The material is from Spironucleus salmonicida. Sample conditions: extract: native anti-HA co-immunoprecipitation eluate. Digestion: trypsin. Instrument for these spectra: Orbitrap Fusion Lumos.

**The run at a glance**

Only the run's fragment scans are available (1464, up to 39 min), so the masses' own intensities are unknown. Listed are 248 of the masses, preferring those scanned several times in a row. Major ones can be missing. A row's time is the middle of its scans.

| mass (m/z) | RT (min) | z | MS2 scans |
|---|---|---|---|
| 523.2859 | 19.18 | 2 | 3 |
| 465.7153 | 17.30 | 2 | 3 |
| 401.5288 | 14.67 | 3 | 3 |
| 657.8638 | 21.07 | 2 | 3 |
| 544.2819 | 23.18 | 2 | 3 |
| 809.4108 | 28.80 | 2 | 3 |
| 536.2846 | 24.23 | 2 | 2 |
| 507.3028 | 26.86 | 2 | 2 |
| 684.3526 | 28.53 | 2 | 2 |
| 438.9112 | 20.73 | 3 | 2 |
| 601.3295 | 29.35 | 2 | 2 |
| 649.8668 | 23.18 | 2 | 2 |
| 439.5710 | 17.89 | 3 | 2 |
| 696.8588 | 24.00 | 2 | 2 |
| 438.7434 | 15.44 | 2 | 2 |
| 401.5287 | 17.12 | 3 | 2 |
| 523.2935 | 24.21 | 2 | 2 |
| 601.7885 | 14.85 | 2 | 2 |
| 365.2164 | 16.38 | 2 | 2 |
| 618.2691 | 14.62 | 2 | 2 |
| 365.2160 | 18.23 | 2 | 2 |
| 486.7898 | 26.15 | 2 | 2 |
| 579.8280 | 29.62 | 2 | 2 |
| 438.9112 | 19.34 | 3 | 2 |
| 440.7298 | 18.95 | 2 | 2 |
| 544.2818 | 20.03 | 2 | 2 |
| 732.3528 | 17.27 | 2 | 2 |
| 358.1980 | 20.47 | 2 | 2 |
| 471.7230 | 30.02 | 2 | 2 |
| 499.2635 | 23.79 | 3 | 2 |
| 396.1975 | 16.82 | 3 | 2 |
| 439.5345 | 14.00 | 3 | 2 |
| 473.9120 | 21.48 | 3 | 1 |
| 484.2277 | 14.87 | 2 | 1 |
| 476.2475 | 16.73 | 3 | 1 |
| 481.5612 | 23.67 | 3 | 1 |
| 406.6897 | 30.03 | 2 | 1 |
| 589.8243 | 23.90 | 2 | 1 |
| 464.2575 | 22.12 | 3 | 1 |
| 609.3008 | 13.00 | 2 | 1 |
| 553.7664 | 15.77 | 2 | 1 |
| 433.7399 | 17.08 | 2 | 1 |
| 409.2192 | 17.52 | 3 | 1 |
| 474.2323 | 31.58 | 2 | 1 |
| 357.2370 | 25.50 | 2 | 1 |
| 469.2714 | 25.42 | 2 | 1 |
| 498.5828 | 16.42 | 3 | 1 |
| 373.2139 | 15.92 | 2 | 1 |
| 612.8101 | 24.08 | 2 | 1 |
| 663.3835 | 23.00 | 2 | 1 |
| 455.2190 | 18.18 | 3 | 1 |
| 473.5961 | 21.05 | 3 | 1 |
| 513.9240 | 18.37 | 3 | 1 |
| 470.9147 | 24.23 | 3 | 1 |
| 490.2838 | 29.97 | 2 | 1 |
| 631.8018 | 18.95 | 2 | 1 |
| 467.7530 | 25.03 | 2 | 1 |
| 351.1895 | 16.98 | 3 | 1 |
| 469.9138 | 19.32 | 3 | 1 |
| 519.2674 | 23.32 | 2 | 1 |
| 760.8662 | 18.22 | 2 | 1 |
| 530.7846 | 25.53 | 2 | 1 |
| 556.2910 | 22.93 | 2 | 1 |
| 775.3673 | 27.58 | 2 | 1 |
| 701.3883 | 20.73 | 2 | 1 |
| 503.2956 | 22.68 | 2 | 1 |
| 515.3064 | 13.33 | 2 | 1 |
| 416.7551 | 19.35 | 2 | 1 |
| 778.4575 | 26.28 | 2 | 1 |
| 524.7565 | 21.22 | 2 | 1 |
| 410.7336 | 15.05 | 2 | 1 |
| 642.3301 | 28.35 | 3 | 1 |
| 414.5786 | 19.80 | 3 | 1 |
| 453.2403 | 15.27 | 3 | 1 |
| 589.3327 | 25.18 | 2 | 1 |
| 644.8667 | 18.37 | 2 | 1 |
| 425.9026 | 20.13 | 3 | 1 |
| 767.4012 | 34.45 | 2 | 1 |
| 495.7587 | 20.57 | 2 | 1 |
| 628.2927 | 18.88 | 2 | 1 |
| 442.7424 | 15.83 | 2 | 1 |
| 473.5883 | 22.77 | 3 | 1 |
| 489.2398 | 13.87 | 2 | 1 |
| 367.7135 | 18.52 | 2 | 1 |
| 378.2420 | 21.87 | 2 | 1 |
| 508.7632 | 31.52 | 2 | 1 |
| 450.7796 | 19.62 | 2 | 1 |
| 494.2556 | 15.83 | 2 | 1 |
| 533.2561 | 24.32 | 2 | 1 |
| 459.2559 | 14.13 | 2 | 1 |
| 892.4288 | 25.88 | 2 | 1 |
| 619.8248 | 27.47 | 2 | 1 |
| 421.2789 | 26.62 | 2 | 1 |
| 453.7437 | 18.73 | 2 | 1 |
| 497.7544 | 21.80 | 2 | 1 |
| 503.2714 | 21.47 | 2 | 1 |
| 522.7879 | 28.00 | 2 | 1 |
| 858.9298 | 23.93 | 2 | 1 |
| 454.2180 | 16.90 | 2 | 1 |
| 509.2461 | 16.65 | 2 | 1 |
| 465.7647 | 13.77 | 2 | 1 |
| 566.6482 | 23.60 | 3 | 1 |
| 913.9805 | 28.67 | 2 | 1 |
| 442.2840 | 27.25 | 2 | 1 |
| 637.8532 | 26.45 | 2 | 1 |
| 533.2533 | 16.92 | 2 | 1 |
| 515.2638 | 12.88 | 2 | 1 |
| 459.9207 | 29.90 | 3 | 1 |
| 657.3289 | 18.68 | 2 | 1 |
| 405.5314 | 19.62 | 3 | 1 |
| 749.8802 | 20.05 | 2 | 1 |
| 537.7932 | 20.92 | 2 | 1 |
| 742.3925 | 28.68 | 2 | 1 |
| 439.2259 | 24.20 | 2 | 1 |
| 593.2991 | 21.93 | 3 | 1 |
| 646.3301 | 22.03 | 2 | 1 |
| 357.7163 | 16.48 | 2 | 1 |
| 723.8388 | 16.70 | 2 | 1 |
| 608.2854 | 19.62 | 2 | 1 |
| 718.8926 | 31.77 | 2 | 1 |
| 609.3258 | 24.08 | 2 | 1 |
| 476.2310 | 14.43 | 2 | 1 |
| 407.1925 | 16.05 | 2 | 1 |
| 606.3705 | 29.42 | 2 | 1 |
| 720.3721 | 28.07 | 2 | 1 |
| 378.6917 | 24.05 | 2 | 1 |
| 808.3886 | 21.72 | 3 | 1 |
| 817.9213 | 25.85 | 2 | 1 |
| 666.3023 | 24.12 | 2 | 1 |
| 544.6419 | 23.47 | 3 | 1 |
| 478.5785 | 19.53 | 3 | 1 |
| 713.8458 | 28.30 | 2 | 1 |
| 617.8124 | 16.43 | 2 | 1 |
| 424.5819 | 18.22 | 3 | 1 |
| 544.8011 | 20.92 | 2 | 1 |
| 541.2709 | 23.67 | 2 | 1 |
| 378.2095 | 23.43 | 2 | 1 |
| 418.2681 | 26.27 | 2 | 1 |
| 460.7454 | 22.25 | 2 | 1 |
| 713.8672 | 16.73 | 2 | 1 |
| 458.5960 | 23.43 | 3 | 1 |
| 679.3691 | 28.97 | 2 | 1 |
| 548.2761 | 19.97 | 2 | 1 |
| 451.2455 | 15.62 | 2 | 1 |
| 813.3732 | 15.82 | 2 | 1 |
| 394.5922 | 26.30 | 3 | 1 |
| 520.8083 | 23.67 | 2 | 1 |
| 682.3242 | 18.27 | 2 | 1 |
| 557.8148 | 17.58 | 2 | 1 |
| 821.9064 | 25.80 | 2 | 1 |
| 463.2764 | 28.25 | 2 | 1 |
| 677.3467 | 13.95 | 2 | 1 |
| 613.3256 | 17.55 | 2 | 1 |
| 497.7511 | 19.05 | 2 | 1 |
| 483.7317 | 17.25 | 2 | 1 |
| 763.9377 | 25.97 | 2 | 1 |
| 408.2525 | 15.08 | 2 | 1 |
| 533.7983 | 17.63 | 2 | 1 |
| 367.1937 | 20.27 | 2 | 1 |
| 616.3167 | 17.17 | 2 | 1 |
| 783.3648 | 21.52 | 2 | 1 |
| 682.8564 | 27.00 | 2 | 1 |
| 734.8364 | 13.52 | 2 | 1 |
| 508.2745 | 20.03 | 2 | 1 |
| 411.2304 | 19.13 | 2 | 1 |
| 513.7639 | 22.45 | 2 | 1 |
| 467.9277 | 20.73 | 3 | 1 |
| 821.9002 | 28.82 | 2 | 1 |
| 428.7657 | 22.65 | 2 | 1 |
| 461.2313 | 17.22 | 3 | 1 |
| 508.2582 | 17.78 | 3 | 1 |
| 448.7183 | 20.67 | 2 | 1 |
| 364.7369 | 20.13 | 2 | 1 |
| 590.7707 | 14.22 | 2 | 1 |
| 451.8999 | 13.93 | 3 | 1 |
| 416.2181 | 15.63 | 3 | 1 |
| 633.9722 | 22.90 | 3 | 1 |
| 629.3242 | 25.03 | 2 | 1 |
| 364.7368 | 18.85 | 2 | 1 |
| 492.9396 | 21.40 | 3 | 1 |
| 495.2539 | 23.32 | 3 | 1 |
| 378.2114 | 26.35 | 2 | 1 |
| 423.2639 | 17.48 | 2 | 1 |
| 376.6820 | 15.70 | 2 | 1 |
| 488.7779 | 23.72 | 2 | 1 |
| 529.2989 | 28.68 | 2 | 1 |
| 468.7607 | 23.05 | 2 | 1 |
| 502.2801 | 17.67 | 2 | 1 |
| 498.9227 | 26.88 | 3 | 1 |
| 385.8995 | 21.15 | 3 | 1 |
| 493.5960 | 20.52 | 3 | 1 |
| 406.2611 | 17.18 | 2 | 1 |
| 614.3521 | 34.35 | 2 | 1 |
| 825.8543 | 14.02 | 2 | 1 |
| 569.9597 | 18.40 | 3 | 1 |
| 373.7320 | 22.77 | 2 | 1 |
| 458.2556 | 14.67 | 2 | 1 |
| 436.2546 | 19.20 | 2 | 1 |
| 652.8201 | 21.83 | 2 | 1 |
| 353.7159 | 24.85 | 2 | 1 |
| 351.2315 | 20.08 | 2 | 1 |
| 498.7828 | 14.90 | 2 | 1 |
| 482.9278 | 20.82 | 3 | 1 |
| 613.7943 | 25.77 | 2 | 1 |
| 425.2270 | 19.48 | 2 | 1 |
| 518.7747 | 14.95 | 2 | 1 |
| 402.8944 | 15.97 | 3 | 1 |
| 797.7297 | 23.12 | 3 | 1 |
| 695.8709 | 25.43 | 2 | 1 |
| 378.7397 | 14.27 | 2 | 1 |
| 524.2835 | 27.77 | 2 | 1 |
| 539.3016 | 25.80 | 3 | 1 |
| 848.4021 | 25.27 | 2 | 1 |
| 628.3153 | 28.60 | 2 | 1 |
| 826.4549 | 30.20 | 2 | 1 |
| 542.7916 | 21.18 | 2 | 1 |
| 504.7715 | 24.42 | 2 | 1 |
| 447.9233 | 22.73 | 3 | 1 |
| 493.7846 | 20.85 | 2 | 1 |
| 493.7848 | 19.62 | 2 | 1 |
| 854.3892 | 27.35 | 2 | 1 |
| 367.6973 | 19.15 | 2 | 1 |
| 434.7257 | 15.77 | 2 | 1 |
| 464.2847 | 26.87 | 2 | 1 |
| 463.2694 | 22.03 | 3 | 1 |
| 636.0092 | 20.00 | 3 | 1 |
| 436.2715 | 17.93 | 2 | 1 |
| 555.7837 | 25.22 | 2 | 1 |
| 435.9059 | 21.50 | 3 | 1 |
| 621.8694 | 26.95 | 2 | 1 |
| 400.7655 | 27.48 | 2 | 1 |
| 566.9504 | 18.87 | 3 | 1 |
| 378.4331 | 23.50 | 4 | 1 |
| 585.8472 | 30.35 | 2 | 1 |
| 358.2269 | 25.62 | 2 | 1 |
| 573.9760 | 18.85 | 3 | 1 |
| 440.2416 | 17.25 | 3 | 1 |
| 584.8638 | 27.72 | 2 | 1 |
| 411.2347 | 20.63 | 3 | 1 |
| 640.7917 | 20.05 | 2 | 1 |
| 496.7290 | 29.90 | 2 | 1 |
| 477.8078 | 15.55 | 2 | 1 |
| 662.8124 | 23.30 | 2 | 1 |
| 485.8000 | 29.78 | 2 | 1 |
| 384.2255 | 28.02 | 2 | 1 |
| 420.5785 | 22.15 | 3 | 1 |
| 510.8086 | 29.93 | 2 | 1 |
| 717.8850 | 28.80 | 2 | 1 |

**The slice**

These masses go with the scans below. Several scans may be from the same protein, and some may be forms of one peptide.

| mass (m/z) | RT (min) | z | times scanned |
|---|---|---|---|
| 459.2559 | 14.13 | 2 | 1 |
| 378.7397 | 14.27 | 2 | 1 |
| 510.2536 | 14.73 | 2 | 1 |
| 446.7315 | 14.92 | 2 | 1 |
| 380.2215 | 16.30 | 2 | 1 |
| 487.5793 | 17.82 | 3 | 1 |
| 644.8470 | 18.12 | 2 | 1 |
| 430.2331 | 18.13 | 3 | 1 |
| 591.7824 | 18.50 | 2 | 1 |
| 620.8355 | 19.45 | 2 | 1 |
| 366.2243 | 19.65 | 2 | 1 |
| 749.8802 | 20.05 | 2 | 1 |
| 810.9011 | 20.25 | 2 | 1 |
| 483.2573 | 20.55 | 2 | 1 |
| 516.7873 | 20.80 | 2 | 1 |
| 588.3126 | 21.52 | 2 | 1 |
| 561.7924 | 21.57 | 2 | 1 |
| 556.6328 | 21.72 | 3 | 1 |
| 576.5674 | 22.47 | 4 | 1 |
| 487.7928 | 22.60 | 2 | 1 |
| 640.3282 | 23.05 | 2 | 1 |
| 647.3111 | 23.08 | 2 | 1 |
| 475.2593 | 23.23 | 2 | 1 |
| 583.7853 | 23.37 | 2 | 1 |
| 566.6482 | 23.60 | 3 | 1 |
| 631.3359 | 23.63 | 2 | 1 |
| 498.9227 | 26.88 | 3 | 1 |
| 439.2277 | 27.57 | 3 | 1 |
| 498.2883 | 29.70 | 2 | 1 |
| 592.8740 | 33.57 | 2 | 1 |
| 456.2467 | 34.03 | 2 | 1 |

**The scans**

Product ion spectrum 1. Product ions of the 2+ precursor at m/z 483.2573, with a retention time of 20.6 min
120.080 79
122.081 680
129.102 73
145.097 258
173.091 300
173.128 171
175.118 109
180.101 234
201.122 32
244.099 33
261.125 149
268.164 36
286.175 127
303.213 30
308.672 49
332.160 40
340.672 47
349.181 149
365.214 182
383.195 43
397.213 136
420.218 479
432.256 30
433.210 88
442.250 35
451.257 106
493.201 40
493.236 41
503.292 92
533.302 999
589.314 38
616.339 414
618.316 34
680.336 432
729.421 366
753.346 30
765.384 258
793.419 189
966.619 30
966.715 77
Best candidate: TALM(ox)LASSR [very high, 99%]
Protein: Ankyrin repeat-containing protein (SS50377_26892, V6M2D8)
Fragment ions:
533.302: y5
420.218: y4
680.336: y6
616.339: y6-CH4SO
729.421: y7-CH4SO
173.091: b2
145.097: a2
793.419: y7
365.214: y7-CH4SO 2+
261.125: int. LM(ox)
349.181: y3
397.213: y7 2+
286.175: b3
175.118: y1
451.257: parent-CH4SO 2+
433.210: b4
308.672: y6-CH4SO 2+
340.672: y6 2+
332.160: int. ALM(ox)
268.164: b3-H2O

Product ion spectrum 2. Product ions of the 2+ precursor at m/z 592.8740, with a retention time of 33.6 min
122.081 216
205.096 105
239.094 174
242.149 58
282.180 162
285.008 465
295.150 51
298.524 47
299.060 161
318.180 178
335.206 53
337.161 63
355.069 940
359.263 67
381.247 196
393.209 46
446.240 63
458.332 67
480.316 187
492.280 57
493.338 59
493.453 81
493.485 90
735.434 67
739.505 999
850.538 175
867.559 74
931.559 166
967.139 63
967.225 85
Best candidate: FGLQPAIVVLK [very high, 99%]
Protein: T-complex protein 1 subunit eta (SS50377_11183, V6LVA0)
Fragment ions:
739.505: y7
381.247: int. PAIV
480.316: int. PAIVV
318.180: b3
850.538: y8-NH3
282.180: int. PAI
205.096: b2
867.559: y8
359.263: y3
458.332: y4
446.240: b4

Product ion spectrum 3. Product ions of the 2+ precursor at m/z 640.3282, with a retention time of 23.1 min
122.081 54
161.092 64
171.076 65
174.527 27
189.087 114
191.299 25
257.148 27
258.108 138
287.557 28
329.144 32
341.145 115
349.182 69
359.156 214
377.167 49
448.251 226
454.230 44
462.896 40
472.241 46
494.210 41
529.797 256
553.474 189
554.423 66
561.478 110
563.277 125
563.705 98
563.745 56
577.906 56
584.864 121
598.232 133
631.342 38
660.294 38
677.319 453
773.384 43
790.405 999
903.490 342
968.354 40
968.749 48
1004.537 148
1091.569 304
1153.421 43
Best candidate: TSSTILNDVSSR [very high, 99%]
Protein: Kinesin-like protein (SS50377_17328, V6LES0)
Fragment ions:
790.405: y7
677.319: y6
903.490: y8
1091.569: y10
448.251: y4
359.156: b4-H2O
1004.537: y9
258.108: b3-H2O
563.277: y5
189.087: b2
349.182: y3
171.076: b2-H2O
161.092: a2
377.167: b4
472.241: b5-H2O
773.384: y7-NH3
660.294: y6-NH3
329.144: int. NDV

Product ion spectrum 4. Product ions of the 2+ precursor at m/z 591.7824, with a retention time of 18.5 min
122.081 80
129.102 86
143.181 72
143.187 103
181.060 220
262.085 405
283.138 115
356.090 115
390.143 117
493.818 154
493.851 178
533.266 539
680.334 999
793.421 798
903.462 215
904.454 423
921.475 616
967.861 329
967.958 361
Best candidate: NM(ox)QIFSQGNK [high, 90%]
Protein: Kinesin-like protein (SS50377_17328, V6LES0)
Fragment ions:
680.334: y6
793.421: y7
921.475: y8
533.266: y5
904.454: y8-NH3
262.085: b2
903.462: y8-H2O
390.143: b3
129.102: y1-H2O

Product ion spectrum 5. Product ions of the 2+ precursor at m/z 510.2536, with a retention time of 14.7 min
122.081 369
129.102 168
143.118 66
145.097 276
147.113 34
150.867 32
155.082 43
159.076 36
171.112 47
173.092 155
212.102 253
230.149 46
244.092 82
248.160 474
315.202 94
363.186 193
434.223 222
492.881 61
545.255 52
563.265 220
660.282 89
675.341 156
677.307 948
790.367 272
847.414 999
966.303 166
Best candidate: ATGLNEADTK [very high, 99%]
Protein: FeFe-hydrogenase 6 (SS50377_10025, K7R8M7)
Fragment ions:
847.414: y8
677.307: y6
248.160: y2
145.097: a2
212.102: b3-H2O
434.223: y4
563.265: y5
363.186: y3
129.102: y1-H2O
173.092: b2
660.282: y6-NH3
244.092: int. NE
143.118: int. GL-CO
545.255: y5-H2O
171.112: int. GL
230.149: y2-H2O
155.082: b2-H2O
159.076: int. TG
147.113: y1

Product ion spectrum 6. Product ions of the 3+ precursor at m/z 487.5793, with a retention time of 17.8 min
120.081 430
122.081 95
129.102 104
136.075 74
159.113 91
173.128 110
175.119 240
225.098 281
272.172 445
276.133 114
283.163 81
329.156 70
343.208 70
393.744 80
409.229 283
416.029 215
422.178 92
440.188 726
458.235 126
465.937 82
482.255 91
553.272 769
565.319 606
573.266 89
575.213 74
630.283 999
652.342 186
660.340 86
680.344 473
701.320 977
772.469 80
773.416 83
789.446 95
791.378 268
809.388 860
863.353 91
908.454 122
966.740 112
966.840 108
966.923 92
Best candidate: HSSQLVEDGVHPR [very high, 99%]
Protein: T-complex protein 1 subunit eta (SS50377_11183, V6LVA0)
Fragment ions:
809.388: y7
553.272: b5
440.188: b4
565.319: y5
680.344: y6
272.172: y2
409.229: y3
225.098: b2
791.378: y7-H2O
175.119: y1
652.342: b6
908.454: y8
422.178: b4-H2O
283.163: y5 2+

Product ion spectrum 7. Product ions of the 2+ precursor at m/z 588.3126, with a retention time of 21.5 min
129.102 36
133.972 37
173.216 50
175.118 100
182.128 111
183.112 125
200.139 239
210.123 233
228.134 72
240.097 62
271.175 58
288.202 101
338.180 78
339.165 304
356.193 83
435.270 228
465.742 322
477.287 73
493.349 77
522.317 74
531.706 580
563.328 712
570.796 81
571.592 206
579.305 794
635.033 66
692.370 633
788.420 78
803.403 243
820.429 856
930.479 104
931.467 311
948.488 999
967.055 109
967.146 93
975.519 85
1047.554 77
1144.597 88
Best candidate: QVQQEGAFIR [very high, 99%]
Protein: Kinesin-like protein (SS50377_10942, V6LYP1)
Fragment ions:
948.488: y8
820.429: y7
579.305: parent-H2O 2+
563.328: y5
692.370: y6
465.742: y8-H2O 2+
931.467: y8-NH3
339.165: b3-NH3
803.403: y7-NH3
200.139: a2
210.123: b2-H2O
435.270: y3
930.479: y8-H2O
288.202: y2
175.118: y1
356.193: b3
338.180: b3-H2O
1047.554: y9
228.134: b2
271.175: y2-NH3

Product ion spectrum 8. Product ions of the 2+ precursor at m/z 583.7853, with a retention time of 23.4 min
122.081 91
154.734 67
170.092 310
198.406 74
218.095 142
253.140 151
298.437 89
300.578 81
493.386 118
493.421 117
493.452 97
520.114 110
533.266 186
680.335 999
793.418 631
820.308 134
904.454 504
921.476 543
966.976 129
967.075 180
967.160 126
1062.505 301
Against scan 4, the neutral mass is about 15.99 Da lighter. Recurring here: that scan's y5, y6, y7 and y8.
Best candidate: NMQIFSQGNK [high, 90%]
Protein: Kinesin-like protein (SS50377_17328, V6LES0)
Fragment ions:
680.335: y6
793.418: y7
921.476: y8
904.454: y8-NH3
533.266: y5
218.095: a2

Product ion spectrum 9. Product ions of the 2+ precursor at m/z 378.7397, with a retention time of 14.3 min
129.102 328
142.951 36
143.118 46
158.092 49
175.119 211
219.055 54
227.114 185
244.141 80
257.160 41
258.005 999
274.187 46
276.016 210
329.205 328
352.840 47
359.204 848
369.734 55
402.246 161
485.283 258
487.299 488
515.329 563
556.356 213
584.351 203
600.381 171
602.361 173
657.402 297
Best candidate: VGIKPSR [high, 95%]
Protein: 26S protease regulatory subunit 6A (SS50377_13576, V6LPG1)
Fragment ions:
359.204: y3
487.299: y4
329.205: y6 2+
129.102: a2
657.402: y6
175.119: y1
600.381: y5
244.141: y2-H2O
369.734: parent-H2O 2+
158.092: y1-NH3

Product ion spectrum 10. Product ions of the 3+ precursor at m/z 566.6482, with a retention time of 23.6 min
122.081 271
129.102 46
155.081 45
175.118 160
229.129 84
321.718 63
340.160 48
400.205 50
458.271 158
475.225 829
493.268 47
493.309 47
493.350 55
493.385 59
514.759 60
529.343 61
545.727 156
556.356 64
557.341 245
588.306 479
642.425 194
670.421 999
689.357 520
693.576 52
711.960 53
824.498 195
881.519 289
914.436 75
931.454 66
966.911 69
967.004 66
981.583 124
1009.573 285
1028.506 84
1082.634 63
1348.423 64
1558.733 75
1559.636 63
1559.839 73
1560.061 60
Best candidate: TSLRVIPGGQTIGNER [very high, 99%]
Protein: TRAF-type domain-containing protein (SS50377_18383, V6LEF4)
Fragment ions:
670.421: b6
475.225: y4
689.357: y6
588.306: y5
881.519: b9
1009.573: b10
557.341: b5
824.498: b8
642.425: a6
175.118: y1
458.271: b4
981.583: a10
1028.506: y10
914.436: y9-NH3
931.454: y9
529.343: a5
514.759: y10 2+
400.205: y7-H2O 2+
340.160: int. PGGQ
155.081: int. PG

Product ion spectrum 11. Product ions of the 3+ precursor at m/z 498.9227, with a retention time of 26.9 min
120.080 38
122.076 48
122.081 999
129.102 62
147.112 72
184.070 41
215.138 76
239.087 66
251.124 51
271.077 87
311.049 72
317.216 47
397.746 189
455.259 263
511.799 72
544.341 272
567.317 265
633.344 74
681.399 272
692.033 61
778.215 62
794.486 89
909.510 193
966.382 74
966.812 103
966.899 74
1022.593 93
Best candidate: NDDQLDLHNLGIK [very high, 99%]
Protein: T-complex protein 1 subunit eta (SS50377_11183, V6LVA0)
Fragment ions:
681.399: y6
544.341: y5
567.317: y10-NH3 2+
455.259: y8 2+
909.510: y8
397.746: y7 2+
1022.593: y9
794.486: y7
633.344: y11 2+
147.112: y1
511.799: y9 2+
129.102: y1-H2O
317.216: y3

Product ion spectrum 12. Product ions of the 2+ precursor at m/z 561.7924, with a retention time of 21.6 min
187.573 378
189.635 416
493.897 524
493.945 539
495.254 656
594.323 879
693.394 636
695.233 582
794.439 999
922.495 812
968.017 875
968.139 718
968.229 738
Best candidate: EAGATVVFSNK [very high, 99%]
Protein: T-complex protein 1 subunit eta (SS50377_11183, V6LVA0)
Fragment ions:
794.439: y7
594.323: y5
922.495: y9
495.254: y4
693.394: y6

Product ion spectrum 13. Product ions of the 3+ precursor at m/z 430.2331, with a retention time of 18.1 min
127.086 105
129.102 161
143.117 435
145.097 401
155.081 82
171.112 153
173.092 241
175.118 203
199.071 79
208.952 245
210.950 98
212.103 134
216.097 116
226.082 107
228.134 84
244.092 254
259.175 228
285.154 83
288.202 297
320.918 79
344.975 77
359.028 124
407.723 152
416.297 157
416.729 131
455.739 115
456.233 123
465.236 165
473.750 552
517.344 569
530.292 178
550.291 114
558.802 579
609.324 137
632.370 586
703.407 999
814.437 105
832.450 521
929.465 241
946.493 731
Against scan 5, this peptide measures about 269.18 Da heavier. The peaks in common include scan 5's b2. Moved by the same mass: that scan's y1 to 416.297 (y3 here), y2 to 517.344 (y4 here), y3 to 632.370 (y5 here), y4 to 703.407 (y6 here), y5 to 832.450 (y7 here).
Best candidate: ATGLNEADTKLR [very high, 99%]
Protein: FeFe-hydrogenase 6 (SS50377_10025, K7R8M7)
Fragment ions:
703.407: y6
946.493: y8
632.370: y5
558.802: y10 2+
517.344: y4
473.750: y8 2+
832.450: y7
143.117: int. GL-CO
145.097: a2
288.202: y2
244.092: int. NE
929.465: y8-NH3
173.092: b2
259.175: y4 2+
175.118: y1
530.292: y9 2+
465.236: y8-NH3 2+
416.297: y3
171.112: int. GL
407.723: y7-H2O 2+
609.324: y11 2+
212.103: b3-H2O
416.729: y7 2+
216.097: int. NE-CO
550.291: y10-NH3 2+
226.082: int. NE-H2O
814.437: y7-H2O
228.134: int. LN
285.154: int. GLN
155.081: b2-H2O

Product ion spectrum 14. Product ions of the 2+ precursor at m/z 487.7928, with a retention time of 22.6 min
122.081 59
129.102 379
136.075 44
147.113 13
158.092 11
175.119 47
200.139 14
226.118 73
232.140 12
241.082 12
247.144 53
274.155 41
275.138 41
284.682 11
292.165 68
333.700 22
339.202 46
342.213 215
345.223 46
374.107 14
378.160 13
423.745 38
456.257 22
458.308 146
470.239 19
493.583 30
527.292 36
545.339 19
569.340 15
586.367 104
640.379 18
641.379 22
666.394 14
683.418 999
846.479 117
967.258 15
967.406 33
Best candidate: KYPQLLGR [very high, 99%]
Protein: FeFe-hydrogenase 6 (SS50377_10025, K7R8M7)
Fragment ions:
683.418: y6
342.213: y6 2+
458.308: y4
846.479: y7
586.367: y5
226.118: int. PQ
292.165: b2
175.119: y1
345.223: y3
339.202: int. PQL
136.075: Y immonium
274.155: b2-H2O
275.138: b2-NH3
423.745: y7 2+
333.700: y6-NH3 2+
569.340: y5-NH3
666.394: y6-NH3
232.140: y2
158.092: y1-NH3

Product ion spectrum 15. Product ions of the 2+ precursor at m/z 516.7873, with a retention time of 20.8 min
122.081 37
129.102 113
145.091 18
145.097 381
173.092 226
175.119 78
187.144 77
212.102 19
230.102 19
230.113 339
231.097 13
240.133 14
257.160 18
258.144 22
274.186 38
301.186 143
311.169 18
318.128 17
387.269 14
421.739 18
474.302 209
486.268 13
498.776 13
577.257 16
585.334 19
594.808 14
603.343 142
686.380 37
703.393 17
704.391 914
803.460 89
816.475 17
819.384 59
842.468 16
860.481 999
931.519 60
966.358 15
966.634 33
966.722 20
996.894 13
Best candidate: TAGVTESIVR [very high, 99%]
Protein: FeFe-hydrogenase 6 (SS50377_10025, K7R8M7)
Fragment ions:
860.481: y8
704.391: y6
145.097: a2
230.113: b3
173.092: b2
474.302: y4
603.343: y5
803.460: y7
175.119: y1
931.519: y9
274.186: y2
686.380: y6-H2O
258.144: int. GVT
585.334: y5-H2O
212.102: b3-H2O
257.160: y2-NH3
311.169: b4-H2O
421.739: y8-H2O 2+
318.128: int. TES
842.468: y8-H2O
240.133: int. GVT-H2O
387.269: y3
231.097: int. TE

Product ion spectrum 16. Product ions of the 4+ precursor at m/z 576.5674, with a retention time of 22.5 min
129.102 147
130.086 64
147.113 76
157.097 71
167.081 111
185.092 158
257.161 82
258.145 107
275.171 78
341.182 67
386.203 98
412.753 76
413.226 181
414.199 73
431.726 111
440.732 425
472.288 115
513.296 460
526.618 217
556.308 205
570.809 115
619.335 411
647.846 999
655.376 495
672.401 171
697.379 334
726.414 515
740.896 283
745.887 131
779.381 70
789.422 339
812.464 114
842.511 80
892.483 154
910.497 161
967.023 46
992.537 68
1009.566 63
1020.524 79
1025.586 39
Best candidate: KLDAAGVAPSVGPDGRPGAALQQK [very high, 99%]
Protein: T-complex protein 1 subunit eta (SS50377_11183, V6LVA0)
Fragment ions:
647.846: y13 2+
726.414: b8
655.376: b7
513.296: y10 2+
619.335: y12 2+
789.422: y16 2+
697.379: y14 2+
740.896: y15 2+
526.618: y16 3+
556.308: b6
413.226: y12 3+
910.497: b10
185.092: int. PS
892.483: b10-H2O
129.102: y1-H2O
570.809: y11 2+
812.464: y8
167.081: int. PS-H2O
258.145: y2-NH3
386.203: y3-NH3
257.161: y2-H2O
275.171: y2
147.113: y1
157.097: int. GV
992.537: b11-NH3
341.182: int. PSVG
130.086: y1-NH3
1009.566: b11
1025.586: y10

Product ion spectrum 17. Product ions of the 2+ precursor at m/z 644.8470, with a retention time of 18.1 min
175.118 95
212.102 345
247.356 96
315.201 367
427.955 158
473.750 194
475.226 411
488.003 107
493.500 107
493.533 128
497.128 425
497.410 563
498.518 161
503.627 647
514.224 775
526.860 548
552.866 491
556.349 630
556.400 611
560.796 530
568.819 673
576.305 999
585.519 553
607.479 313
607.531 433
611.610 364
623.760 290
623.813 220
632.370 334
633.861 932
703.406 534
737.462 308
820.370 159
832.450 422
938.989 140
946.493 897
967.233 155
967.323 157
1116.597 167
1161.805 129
The same neutral mass as scan 13, at another charge and at about the same time. Shared peaks include that scan's y1, y5, y6, y7, y8 and y8 2+.
Best candidate: ATGLNEADTKLR [very high, 99%]
Protein: FeFe-hydrogenase 6 (SS50377_10025, K7R8M7)
Fragment ions:
946.493: y8
703.406: y6
832.450: y7
212.102: b3-H2O
632.370: y5
473.750: y8 2+
1116.597: y10
175.118: y1

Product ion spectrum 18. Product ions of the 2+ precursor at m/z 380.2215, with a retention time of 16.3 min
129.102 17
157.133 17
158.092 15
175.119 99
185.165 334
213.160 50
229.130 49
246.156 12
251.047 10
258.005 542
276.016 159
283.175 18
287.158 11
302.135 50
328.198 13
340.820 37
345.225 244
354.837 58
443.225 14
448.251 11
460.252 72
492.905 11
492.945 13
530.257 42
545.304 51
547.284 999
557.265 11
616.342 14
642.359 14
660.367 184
Best candidate: VISDVAR [very high, 99%]
Protein: Ankyrin repeat-containing protein (SS50377_26892, V6M2D8)
Fragment ions:
547.284: y5
185.165: a2
345.225: y3
660.367: y6
175.119: y1
460.252: y4
302.135: int. SDV
213.160: b2
229.130: y2-NH3
530.257: y5-NH3
158.092: y1-NH3
443.225: y4-NH3
642.359: y6-H2O
328.198: y3-NH3
246.156: y2

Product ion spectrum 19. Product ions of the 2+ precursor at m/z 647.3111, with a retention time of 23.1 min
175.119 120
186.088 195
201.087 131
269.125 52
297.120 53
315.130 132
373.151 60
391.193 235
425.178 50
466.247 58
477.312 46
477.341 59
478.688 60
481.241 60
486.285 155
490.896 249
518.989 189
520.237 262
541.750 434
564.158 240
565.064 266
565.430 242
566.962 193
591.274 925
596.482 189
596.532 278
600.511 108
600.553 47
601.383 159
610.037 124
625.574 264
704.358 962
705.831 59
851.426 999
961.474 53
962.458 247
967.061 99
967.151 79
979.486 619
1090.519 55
Best candidate: GGAEQFIAESER [very high, 99%]
Protein: T-complex protein 1 subunit eta (SS50377_11183, V6LVA0)
Fragment ions:
851.426: y7
704.358: y6
591.274: y5
979.486: y8
520.237: y4
962.458: y8-NH3
391.193: y3
186.088: b3
315.130: b4
201.087: int. AE
175.119: y1
481.241: y8-H2O 2+
1090.519: y9-H2O
961.474: y8-H2O
297.120: b4-H2O
425.178: b5-H2O

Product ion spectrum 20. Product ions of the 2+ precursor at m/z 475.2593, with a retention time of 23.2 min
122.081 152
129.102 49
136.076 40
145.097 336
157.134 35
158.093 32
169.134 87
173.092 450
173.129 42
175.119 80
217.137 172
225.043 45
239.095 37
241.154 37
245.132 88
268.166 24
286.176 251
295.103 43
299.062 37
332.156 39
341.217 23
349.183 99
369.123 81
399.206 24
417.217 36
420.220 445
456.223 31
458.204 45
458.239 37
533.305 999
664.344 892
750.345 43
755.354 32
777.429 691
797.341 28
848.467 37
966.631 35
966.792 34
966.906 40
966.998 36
Relative to scan 1, this peptide measures about 16.00 Da lighter. Shared peaks include scan 1's b2, b3, y1, y3, y4 and y5. Shifted by that mass: scan 1's b4 to 417.217, y6 to 664.344, y7 to 777.429.
Best candidate: TALMLASSR [very high, 99%]
Protein: Ankyrin repeat-containing protein (SS50377_26892, V6M2D8)
Fragment ions:
533.305: y5
664.344: y6
777.429: y7
173.092: b2
420.220: y4
145.097: a2
286.176: b3
217.137: int. LM-CO
349.183: y3
245.132: int. LM
175.119: y1
332.156: y3-NH3
848.467: y8
417.217: b4
158.093: y1-NH3
268.166: b3-H2O
399.206: b4-H2O

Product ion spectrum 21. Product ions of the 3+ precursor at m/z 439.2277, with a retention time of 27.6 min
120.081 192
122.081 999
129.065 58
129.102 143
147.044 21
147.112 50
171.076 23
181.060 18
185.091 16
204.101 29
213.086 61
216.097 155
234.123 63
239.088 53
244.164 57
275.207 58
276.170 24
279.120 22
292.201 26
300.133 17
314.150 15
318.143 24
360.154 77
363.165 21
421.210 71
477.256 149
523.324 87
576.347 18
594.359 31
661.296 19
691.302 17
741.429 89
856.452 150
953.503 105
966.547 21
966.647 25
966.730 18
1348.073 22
Best candidate: TNFPDFATFKK [very high, 99%]
Protein: Kinesin-like protein (SS50377_17328, V6LES0)
Fragment ions:
120.081: F immonium
216.097: b2
856.452: y7
477.256: y8 2+
129.102: y1-H2O
953.503: y8
741.429: y6
523.324: y4
360.154: int. FPD
275.207: y2
147.112: y1
594.359: y5
363.165: b3
576.347: y5-H2O

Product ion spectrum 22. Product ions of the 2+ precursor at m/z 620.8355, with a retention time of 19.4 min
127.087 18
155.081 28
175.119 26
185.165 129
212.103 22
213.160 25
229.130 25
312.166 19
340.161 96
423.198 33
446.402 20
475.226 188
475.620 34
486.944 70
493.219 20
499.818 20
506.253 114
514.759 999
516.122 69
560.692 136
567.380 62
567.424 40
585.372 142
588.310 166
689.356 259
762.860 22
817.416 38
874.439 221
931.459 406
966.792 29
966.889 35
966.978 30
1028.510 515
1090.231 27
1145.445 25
Compared with scan 10, the neutral mass is about 457.27 Da lighter. Recurring here: scan 10's y1, y4, y5, y6, y9, y10 and y10 2+. Moved by the same mass: that scan's b6 to 213.160 (b2 here).
Best candidate: VIPGGQTIGNER [very high, 99%]
Protein: TRAF-type domain-containing protein (SS50377_18383, V6LEF4)
Fragment ions:
514.759: y10 2+
1028.510: y10
931.459: y9
689.356: y6
874.439: y8
475.226: y4
588.310: y5
185.165: a2
340.161: int. PGGQ
817.416: y7
155.081: int. PG
175.119: y1
213.160: b2
212.103: int. PGG
127.087: int. PG-CO

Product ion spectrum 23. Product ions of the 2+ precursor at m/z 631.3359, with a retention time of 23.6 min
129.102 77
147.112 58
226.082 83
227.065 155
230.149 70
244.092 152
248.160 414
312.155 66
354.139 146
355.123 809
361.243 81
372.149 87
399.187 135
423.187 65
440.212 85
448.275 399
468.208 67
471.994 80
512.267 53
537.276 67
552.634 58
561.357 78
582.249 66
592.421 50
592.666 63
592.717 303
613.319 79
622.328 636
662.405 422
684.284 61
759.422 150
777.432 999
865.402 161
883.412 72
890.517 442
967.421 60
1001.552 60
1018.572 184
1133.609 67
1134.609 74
Best candidate: QDQIDTISITK [very high, 99%]
Protein: Ribosomal protein L3 (SS50377_14282, V6LM36)
Fragment ions:
777.432: y7
355.123: b3-NH3
622.328: parent-H2O 2+
890.517: y8
662.405: y6
248.160: y2
448.275: y4
1018.572: y9
227.065: b2-NH3
244.092: b2
759.422: y7-H2O
354.139: b3-H2O
372.149: b3
226.082: b2-H2O
361.243: y3
561.357: y5
129.102: y1-H2O
1134.609: y10 13C
883.412: b8-H2O
230.149: y2-H2O
468.208: b4-NH3
1133.609: y10
582.249: b5-H2O
684.284: b6-NH3
1001.552: y9-NH3
147.112: y1

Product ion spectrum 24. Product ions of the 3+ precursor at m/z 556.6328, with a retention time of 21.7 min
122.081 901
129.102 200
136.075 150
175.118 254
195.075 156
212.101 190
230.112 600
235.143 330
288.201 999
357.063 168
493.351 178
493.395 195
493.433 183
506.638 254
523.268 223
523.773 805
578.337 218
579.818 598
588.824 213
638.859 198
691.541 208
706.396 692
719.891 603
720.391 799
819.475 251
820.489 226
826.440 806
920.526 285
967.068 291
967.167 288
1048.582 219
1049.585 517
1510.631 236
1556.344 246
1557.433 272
Best candidate: TQYVQQTIQFQKR [very high, 99%]
Protein: 26S protease regulatory subunit 6A (SS50377_13576, V6LPG1)
Fragment ions:
720.391: y11 2+ 13C
706.396: y5
719.891: y11 2+
230.112: b2
579.818: y9-H2O 2+
920.526: y7
175.118: y1
819.475: y6
1048.582: y8
578.337: y4
588.824: y9 2+
212.101: b2-H2O
136.075: Y immonium

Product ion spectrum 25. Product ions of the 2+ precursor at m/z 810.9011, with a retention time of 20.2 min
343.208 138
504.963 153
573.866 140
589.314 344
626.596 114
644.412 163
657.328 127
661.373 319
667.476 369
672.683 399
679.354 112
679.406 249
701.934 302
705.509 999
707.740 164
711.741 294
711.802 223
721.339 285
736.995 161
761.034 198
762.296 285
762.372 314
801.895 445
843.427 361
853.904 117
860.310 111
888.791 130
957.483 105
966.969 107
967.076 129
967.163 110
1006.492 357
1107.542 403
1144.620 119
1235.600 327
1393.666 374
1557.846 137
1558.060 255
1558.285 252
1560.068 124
Best candidate: LNNNYQNKDDVVGK [low, 60%]
Protein: Uncharacterized protein (SS50377_14505, V6LMX6), if the peptide is right
Fragment ions:
801.895: parent-H2O 2+
1393.666: y12

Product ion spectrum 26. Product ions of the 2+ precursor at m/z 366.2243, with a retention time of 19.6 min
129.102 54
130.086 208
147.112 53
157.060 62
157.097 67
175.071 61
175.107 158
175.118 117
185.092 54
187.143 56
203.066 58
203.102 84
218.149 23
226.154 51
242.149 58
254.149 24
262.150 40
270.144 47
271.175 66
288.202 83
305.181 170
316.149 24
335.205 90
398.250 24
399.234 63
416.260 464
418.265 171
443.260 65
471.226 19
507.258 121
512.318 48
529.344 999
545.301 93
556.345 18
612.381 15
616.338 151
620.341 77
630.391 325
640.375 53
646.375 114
Best candidate: unassigned

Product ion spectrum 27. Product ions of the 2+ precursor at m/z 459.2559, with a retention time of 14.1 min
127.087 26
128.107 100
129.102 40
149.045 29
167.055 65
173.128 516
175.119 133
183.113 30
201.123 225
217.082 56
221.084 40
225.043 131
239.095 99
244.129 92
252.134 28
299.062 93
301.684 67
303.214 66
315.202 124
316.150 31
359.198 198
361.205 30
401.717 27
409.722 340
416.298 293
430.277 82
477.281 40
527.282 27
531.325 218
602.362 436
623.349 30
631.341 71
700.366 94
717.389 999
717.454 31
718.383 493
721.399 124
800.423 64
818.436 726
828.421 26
Best candidate: VTDADLKR [very high, 99%]
Protein: T-complex protein 1 subunit eta (SS50377_11183, V6LVA0)
Fragment ions:
717.389: y6
818.436: y7
173.128: a2
602.362: y5
409.722: y7 2+
416.298: y3
201.123: b2
531.325: y4
359.198: y6 2+
175.119: y1
700.366: y6-NH3
301.684: y5 2+
303.214: y2
800.423: y7-H2O
217.082: int. TD
316.150: b3
183.113: b2-H2O

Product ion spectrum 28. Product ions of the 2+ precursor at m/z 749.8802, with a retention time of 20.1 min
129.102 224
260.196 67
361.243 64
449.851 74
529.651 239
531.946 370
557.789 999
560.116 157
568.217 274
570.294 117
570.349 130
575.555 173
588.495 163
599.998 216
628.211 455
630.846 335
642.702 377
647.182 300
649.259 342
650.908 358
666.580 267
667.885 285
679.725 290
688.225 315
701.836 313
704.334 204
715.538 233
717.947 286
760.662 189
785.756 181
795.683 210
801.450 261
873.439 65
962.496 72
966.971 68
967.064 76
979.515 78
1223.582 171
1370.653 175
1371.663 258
Best candidate: KFEDQQYAQTLK [high, 90%]
Protein: T-complex protein 1 subunit eta (SS50377_11183, V6LVA0)
Fragment ions:
1371.663: y11 13C
129.102: y1-H2O
1370.653: y11
1223.582: y10
979.515: y8
962.496: y8-NH3
260.196: y2
361.243: y3

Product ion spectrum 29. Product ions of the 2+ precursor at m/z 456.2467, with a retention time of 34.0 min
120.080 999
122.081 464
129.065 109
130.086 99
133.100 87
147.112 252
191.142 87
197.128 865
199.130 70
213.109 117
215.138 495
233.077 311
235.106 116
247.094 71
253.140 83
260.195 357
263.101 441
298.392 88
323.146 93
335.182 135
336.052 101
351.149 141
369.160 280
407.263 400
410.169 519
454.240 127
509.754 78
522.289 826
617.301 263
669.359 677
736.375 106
Best candidate: EIFDFLK [high, 90%]
Protein: FeFe-hydrogenase 6 (SS50377_10025, K7R8M7)
Fragment ions:
120.080: F immonium
522.289: y4
669.359: y5
410.169: int. FDF
215.138: a2
263.101: int. FD
407.263: y3
260.195: y2
147.112: y1
335.182: y5 2+
235.106: int. FD-CO
130.086: y1-NH3

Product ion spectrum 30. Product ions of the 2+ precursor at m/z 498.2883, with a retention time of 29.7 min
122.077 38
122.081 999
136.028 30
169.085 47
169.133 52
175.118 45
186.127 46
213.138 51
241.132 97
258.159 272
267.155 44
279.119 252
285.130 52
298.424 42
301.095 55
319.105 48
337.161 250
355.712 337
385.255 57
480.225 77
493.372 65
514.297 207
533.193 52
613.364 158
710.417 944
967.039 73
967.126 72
Best candidate: WVPVELPR [very high, 99%]
Protein: MORN repeat-containing protein (SS50377_17979, V6LDT1)
Fragment ions:
710.417: y6
355.712: y6 2+
258.159: a2
514.297: y4
613.364: y5
385.255: y3
175.118: y1

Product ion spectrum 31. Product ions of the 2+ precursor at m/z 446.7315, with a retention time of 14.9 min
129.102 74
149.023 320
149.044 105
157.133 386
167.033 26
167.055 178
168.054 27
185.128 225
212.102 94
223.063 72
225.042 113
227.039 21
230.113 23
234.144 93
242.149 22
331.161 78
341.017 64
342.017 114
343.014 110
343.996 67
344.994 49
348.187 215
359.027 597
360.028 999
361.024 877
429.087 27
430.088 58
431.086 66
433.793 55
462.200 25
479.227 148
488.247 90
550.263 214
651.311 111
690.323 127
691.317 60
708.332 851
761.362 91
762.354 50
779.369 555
Best candidate: LAGTAMNSK [very high, 99%]
Protein: T-complex protein 1 subunit eta (SS50377_11183, V6LVA0)
Fragment ions:
708.332: y7
779.369: y8
157.133: a2
185.128: b2
348.187: y3
550.263: y5
479.227: y4
690.323: y7-H2O
651.311: y6
212.102: int. AGT-H2O
234.144: y2
761.362: y8-H2O
331.161: y3-NH3
129.102: y1-H2O
462.200: y4-NH3
230.113: int. AGT
242.149: b3

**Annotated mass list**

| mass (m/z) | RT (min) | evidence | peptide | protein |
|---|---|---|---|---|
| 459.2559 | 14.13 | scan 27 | VTDADLKR | T-complex protein 1 subunit eta (V6LVA0) |
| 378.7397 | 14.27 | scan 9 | VGIKPSR | 26S protease regulatory subunit 6A (V6LPG1) |
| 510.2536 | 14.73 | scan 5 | ATGLNEADTK | FeFe-hydrogenase 6 (K7R8M7) |
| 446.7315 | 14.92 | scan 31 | LAGTAMNSK | T-complex protein 1 subunit eta (V6LVA0) |
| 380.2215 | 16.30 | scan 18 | VISDVAR | Ankyrin repeat-containing protein (V6M2D8) |
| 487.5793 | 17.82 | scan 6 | HSSQLVEDGVHPR | T-complex protein 1 subunit eta (V6LVA0) |
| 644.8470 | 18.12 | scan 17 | ATGLNEADTKLR | FeFe-hydrogenase 6 (K7R8M7) |
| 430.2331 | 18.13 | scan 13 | ATGLNEADTKLR | FeFe-hydrogenase 6 (K7R8M7) |
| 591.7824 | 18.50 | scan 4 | NM(ox)QIFSQGNK | Kinesin-like protein (V6LES0) |
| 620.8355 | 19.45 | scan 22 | VIPGGQTIGNER | TRAF-type domain-containing protein (V6LEF4) |
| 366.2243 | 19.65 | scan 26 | no label | - |
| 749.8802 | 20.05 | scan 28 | KFEDQQYAQTLK | T-complex protein 1 subunit eta (V6LVA0) |
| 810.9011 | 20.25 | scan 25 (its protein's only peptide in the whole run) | LNNNYQNKDDVVGK (uncertain) | Uncharacterized protein (V6LMX6), if the peptide is right (rests on one peptide) |
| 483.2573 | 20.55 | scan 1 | TALM(ox)LASSR | Ankyrin repeat-containing protein (V6M2D8) |
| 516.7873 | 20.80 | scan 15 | TAGVTESIVR | FeFe-hydrogenase 6 (K7R8M7) |
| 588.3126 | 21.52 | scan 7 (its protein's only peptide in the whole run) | QVQQEGAFIR | Kinesin-like protein (V6LYP1) (rests on one peptide) |
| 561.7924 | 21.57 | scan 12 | EAGATVVFSNK | T-complex protein 1 subunit eta (V6LVA0) |
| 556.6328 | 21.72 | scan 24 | TQYVQQTIQFQKR | 26S protease regulatory subunit 6A (V6LPG1) |
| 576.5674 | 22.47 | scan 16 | KLDAAGVAPSVGPDGRPGAALQQK | T-complex protein 1 subunit eta (V6LVA0) |
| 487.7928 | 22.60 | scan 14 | KYPQLLGR | FeFe-hydrogenase 6 (K7R8M7) |
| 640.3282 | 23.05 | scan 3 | TSSTILNDVSSR | Kinesin-like protein (V6LES0) |
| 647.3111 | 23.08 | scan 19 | GGAEQFIAESER | T-complex protein 1 subunit eta (V6LVA0) |
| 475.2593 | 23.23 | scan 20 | TALMLASSR | Ankyrin repeat-containing protein (V6M2D8) |
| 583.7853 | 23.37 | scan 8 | NMQIFSQGNK | Kinesin-like protein (V6LES0) |
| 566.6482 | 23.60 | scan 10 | TSLRVIPGGQTIGNER | TRAF-type domain-containing protein (V6LEF4) |
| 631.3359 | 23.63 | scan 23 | QDQIDTISITK | Ribosomal protein L3 (V6LM36) |
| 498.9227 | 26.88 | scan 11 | NDDQLDLHNLGIK | T-complex protein 1 subunit eta (V6LVA0) |
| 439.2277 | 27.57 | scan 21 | TNFPDFATFKK | Kinesin-like protein (V6LES0) |
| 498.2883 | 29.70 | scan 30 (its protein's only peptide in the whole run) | WVPVELPR | MORN repeat-containing protein (V6LDT1) (rests on one peptide) |
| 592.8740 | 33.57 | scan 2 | FGLQPAIVVLK | T-complex protein 1 subunit eta (V6LVA0) |
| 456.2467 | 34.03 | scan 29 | EIFDFLK | FeFe-hydrogenase 6 (K7R8M7) |

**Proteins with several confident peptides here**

- Scans 1, 18 and 20: 2 peptides of Ankyrin repeat-containing protein (SS50377_26892, V6M2D8). These scans cover residues 32-40 and 430-436 of its 586 residues.
- Scans 2, 6, 11, 12, 16, 19, 27, 28 and 31: 9 peptides of T-complex protein 1 subunit eta (SS50377_11183, V6LVA0). These scans cover residues 6-16, 112-124, 147-158, 160-168, 191-203, 288-298, 319-326, 381-392 and 553-576 of its 585 residues.
- Scans 3, 4, 8 and 21: 3 peptides of Kinesin-like protein (SS50377_17328, V6LES0). These scans cover residues 251-271 and 434-445 of its 569 residues.
- Scans 5, 13, 14, 15, 17 and 29: 5 peptides of FeFe-hydrogenase 6 (SS50377_10025, K7R8M7). These scans cover residues 242-249, 315-321, 360-369 and 467-478 of its 511 residues.
- Scans 9 and 24: 2 peptides of 26S protease regulatory subunit 6A (SS50377_13576, V6LPG1). These scans cover residues 33-45 and 190-196 of its 432 residues.
- Scans 10 and 22: 2 peptides of TRAF-type domain-containing protein (SS50377_18383, V6LEF4). These scans cover residues 269-284 of its 506 residues.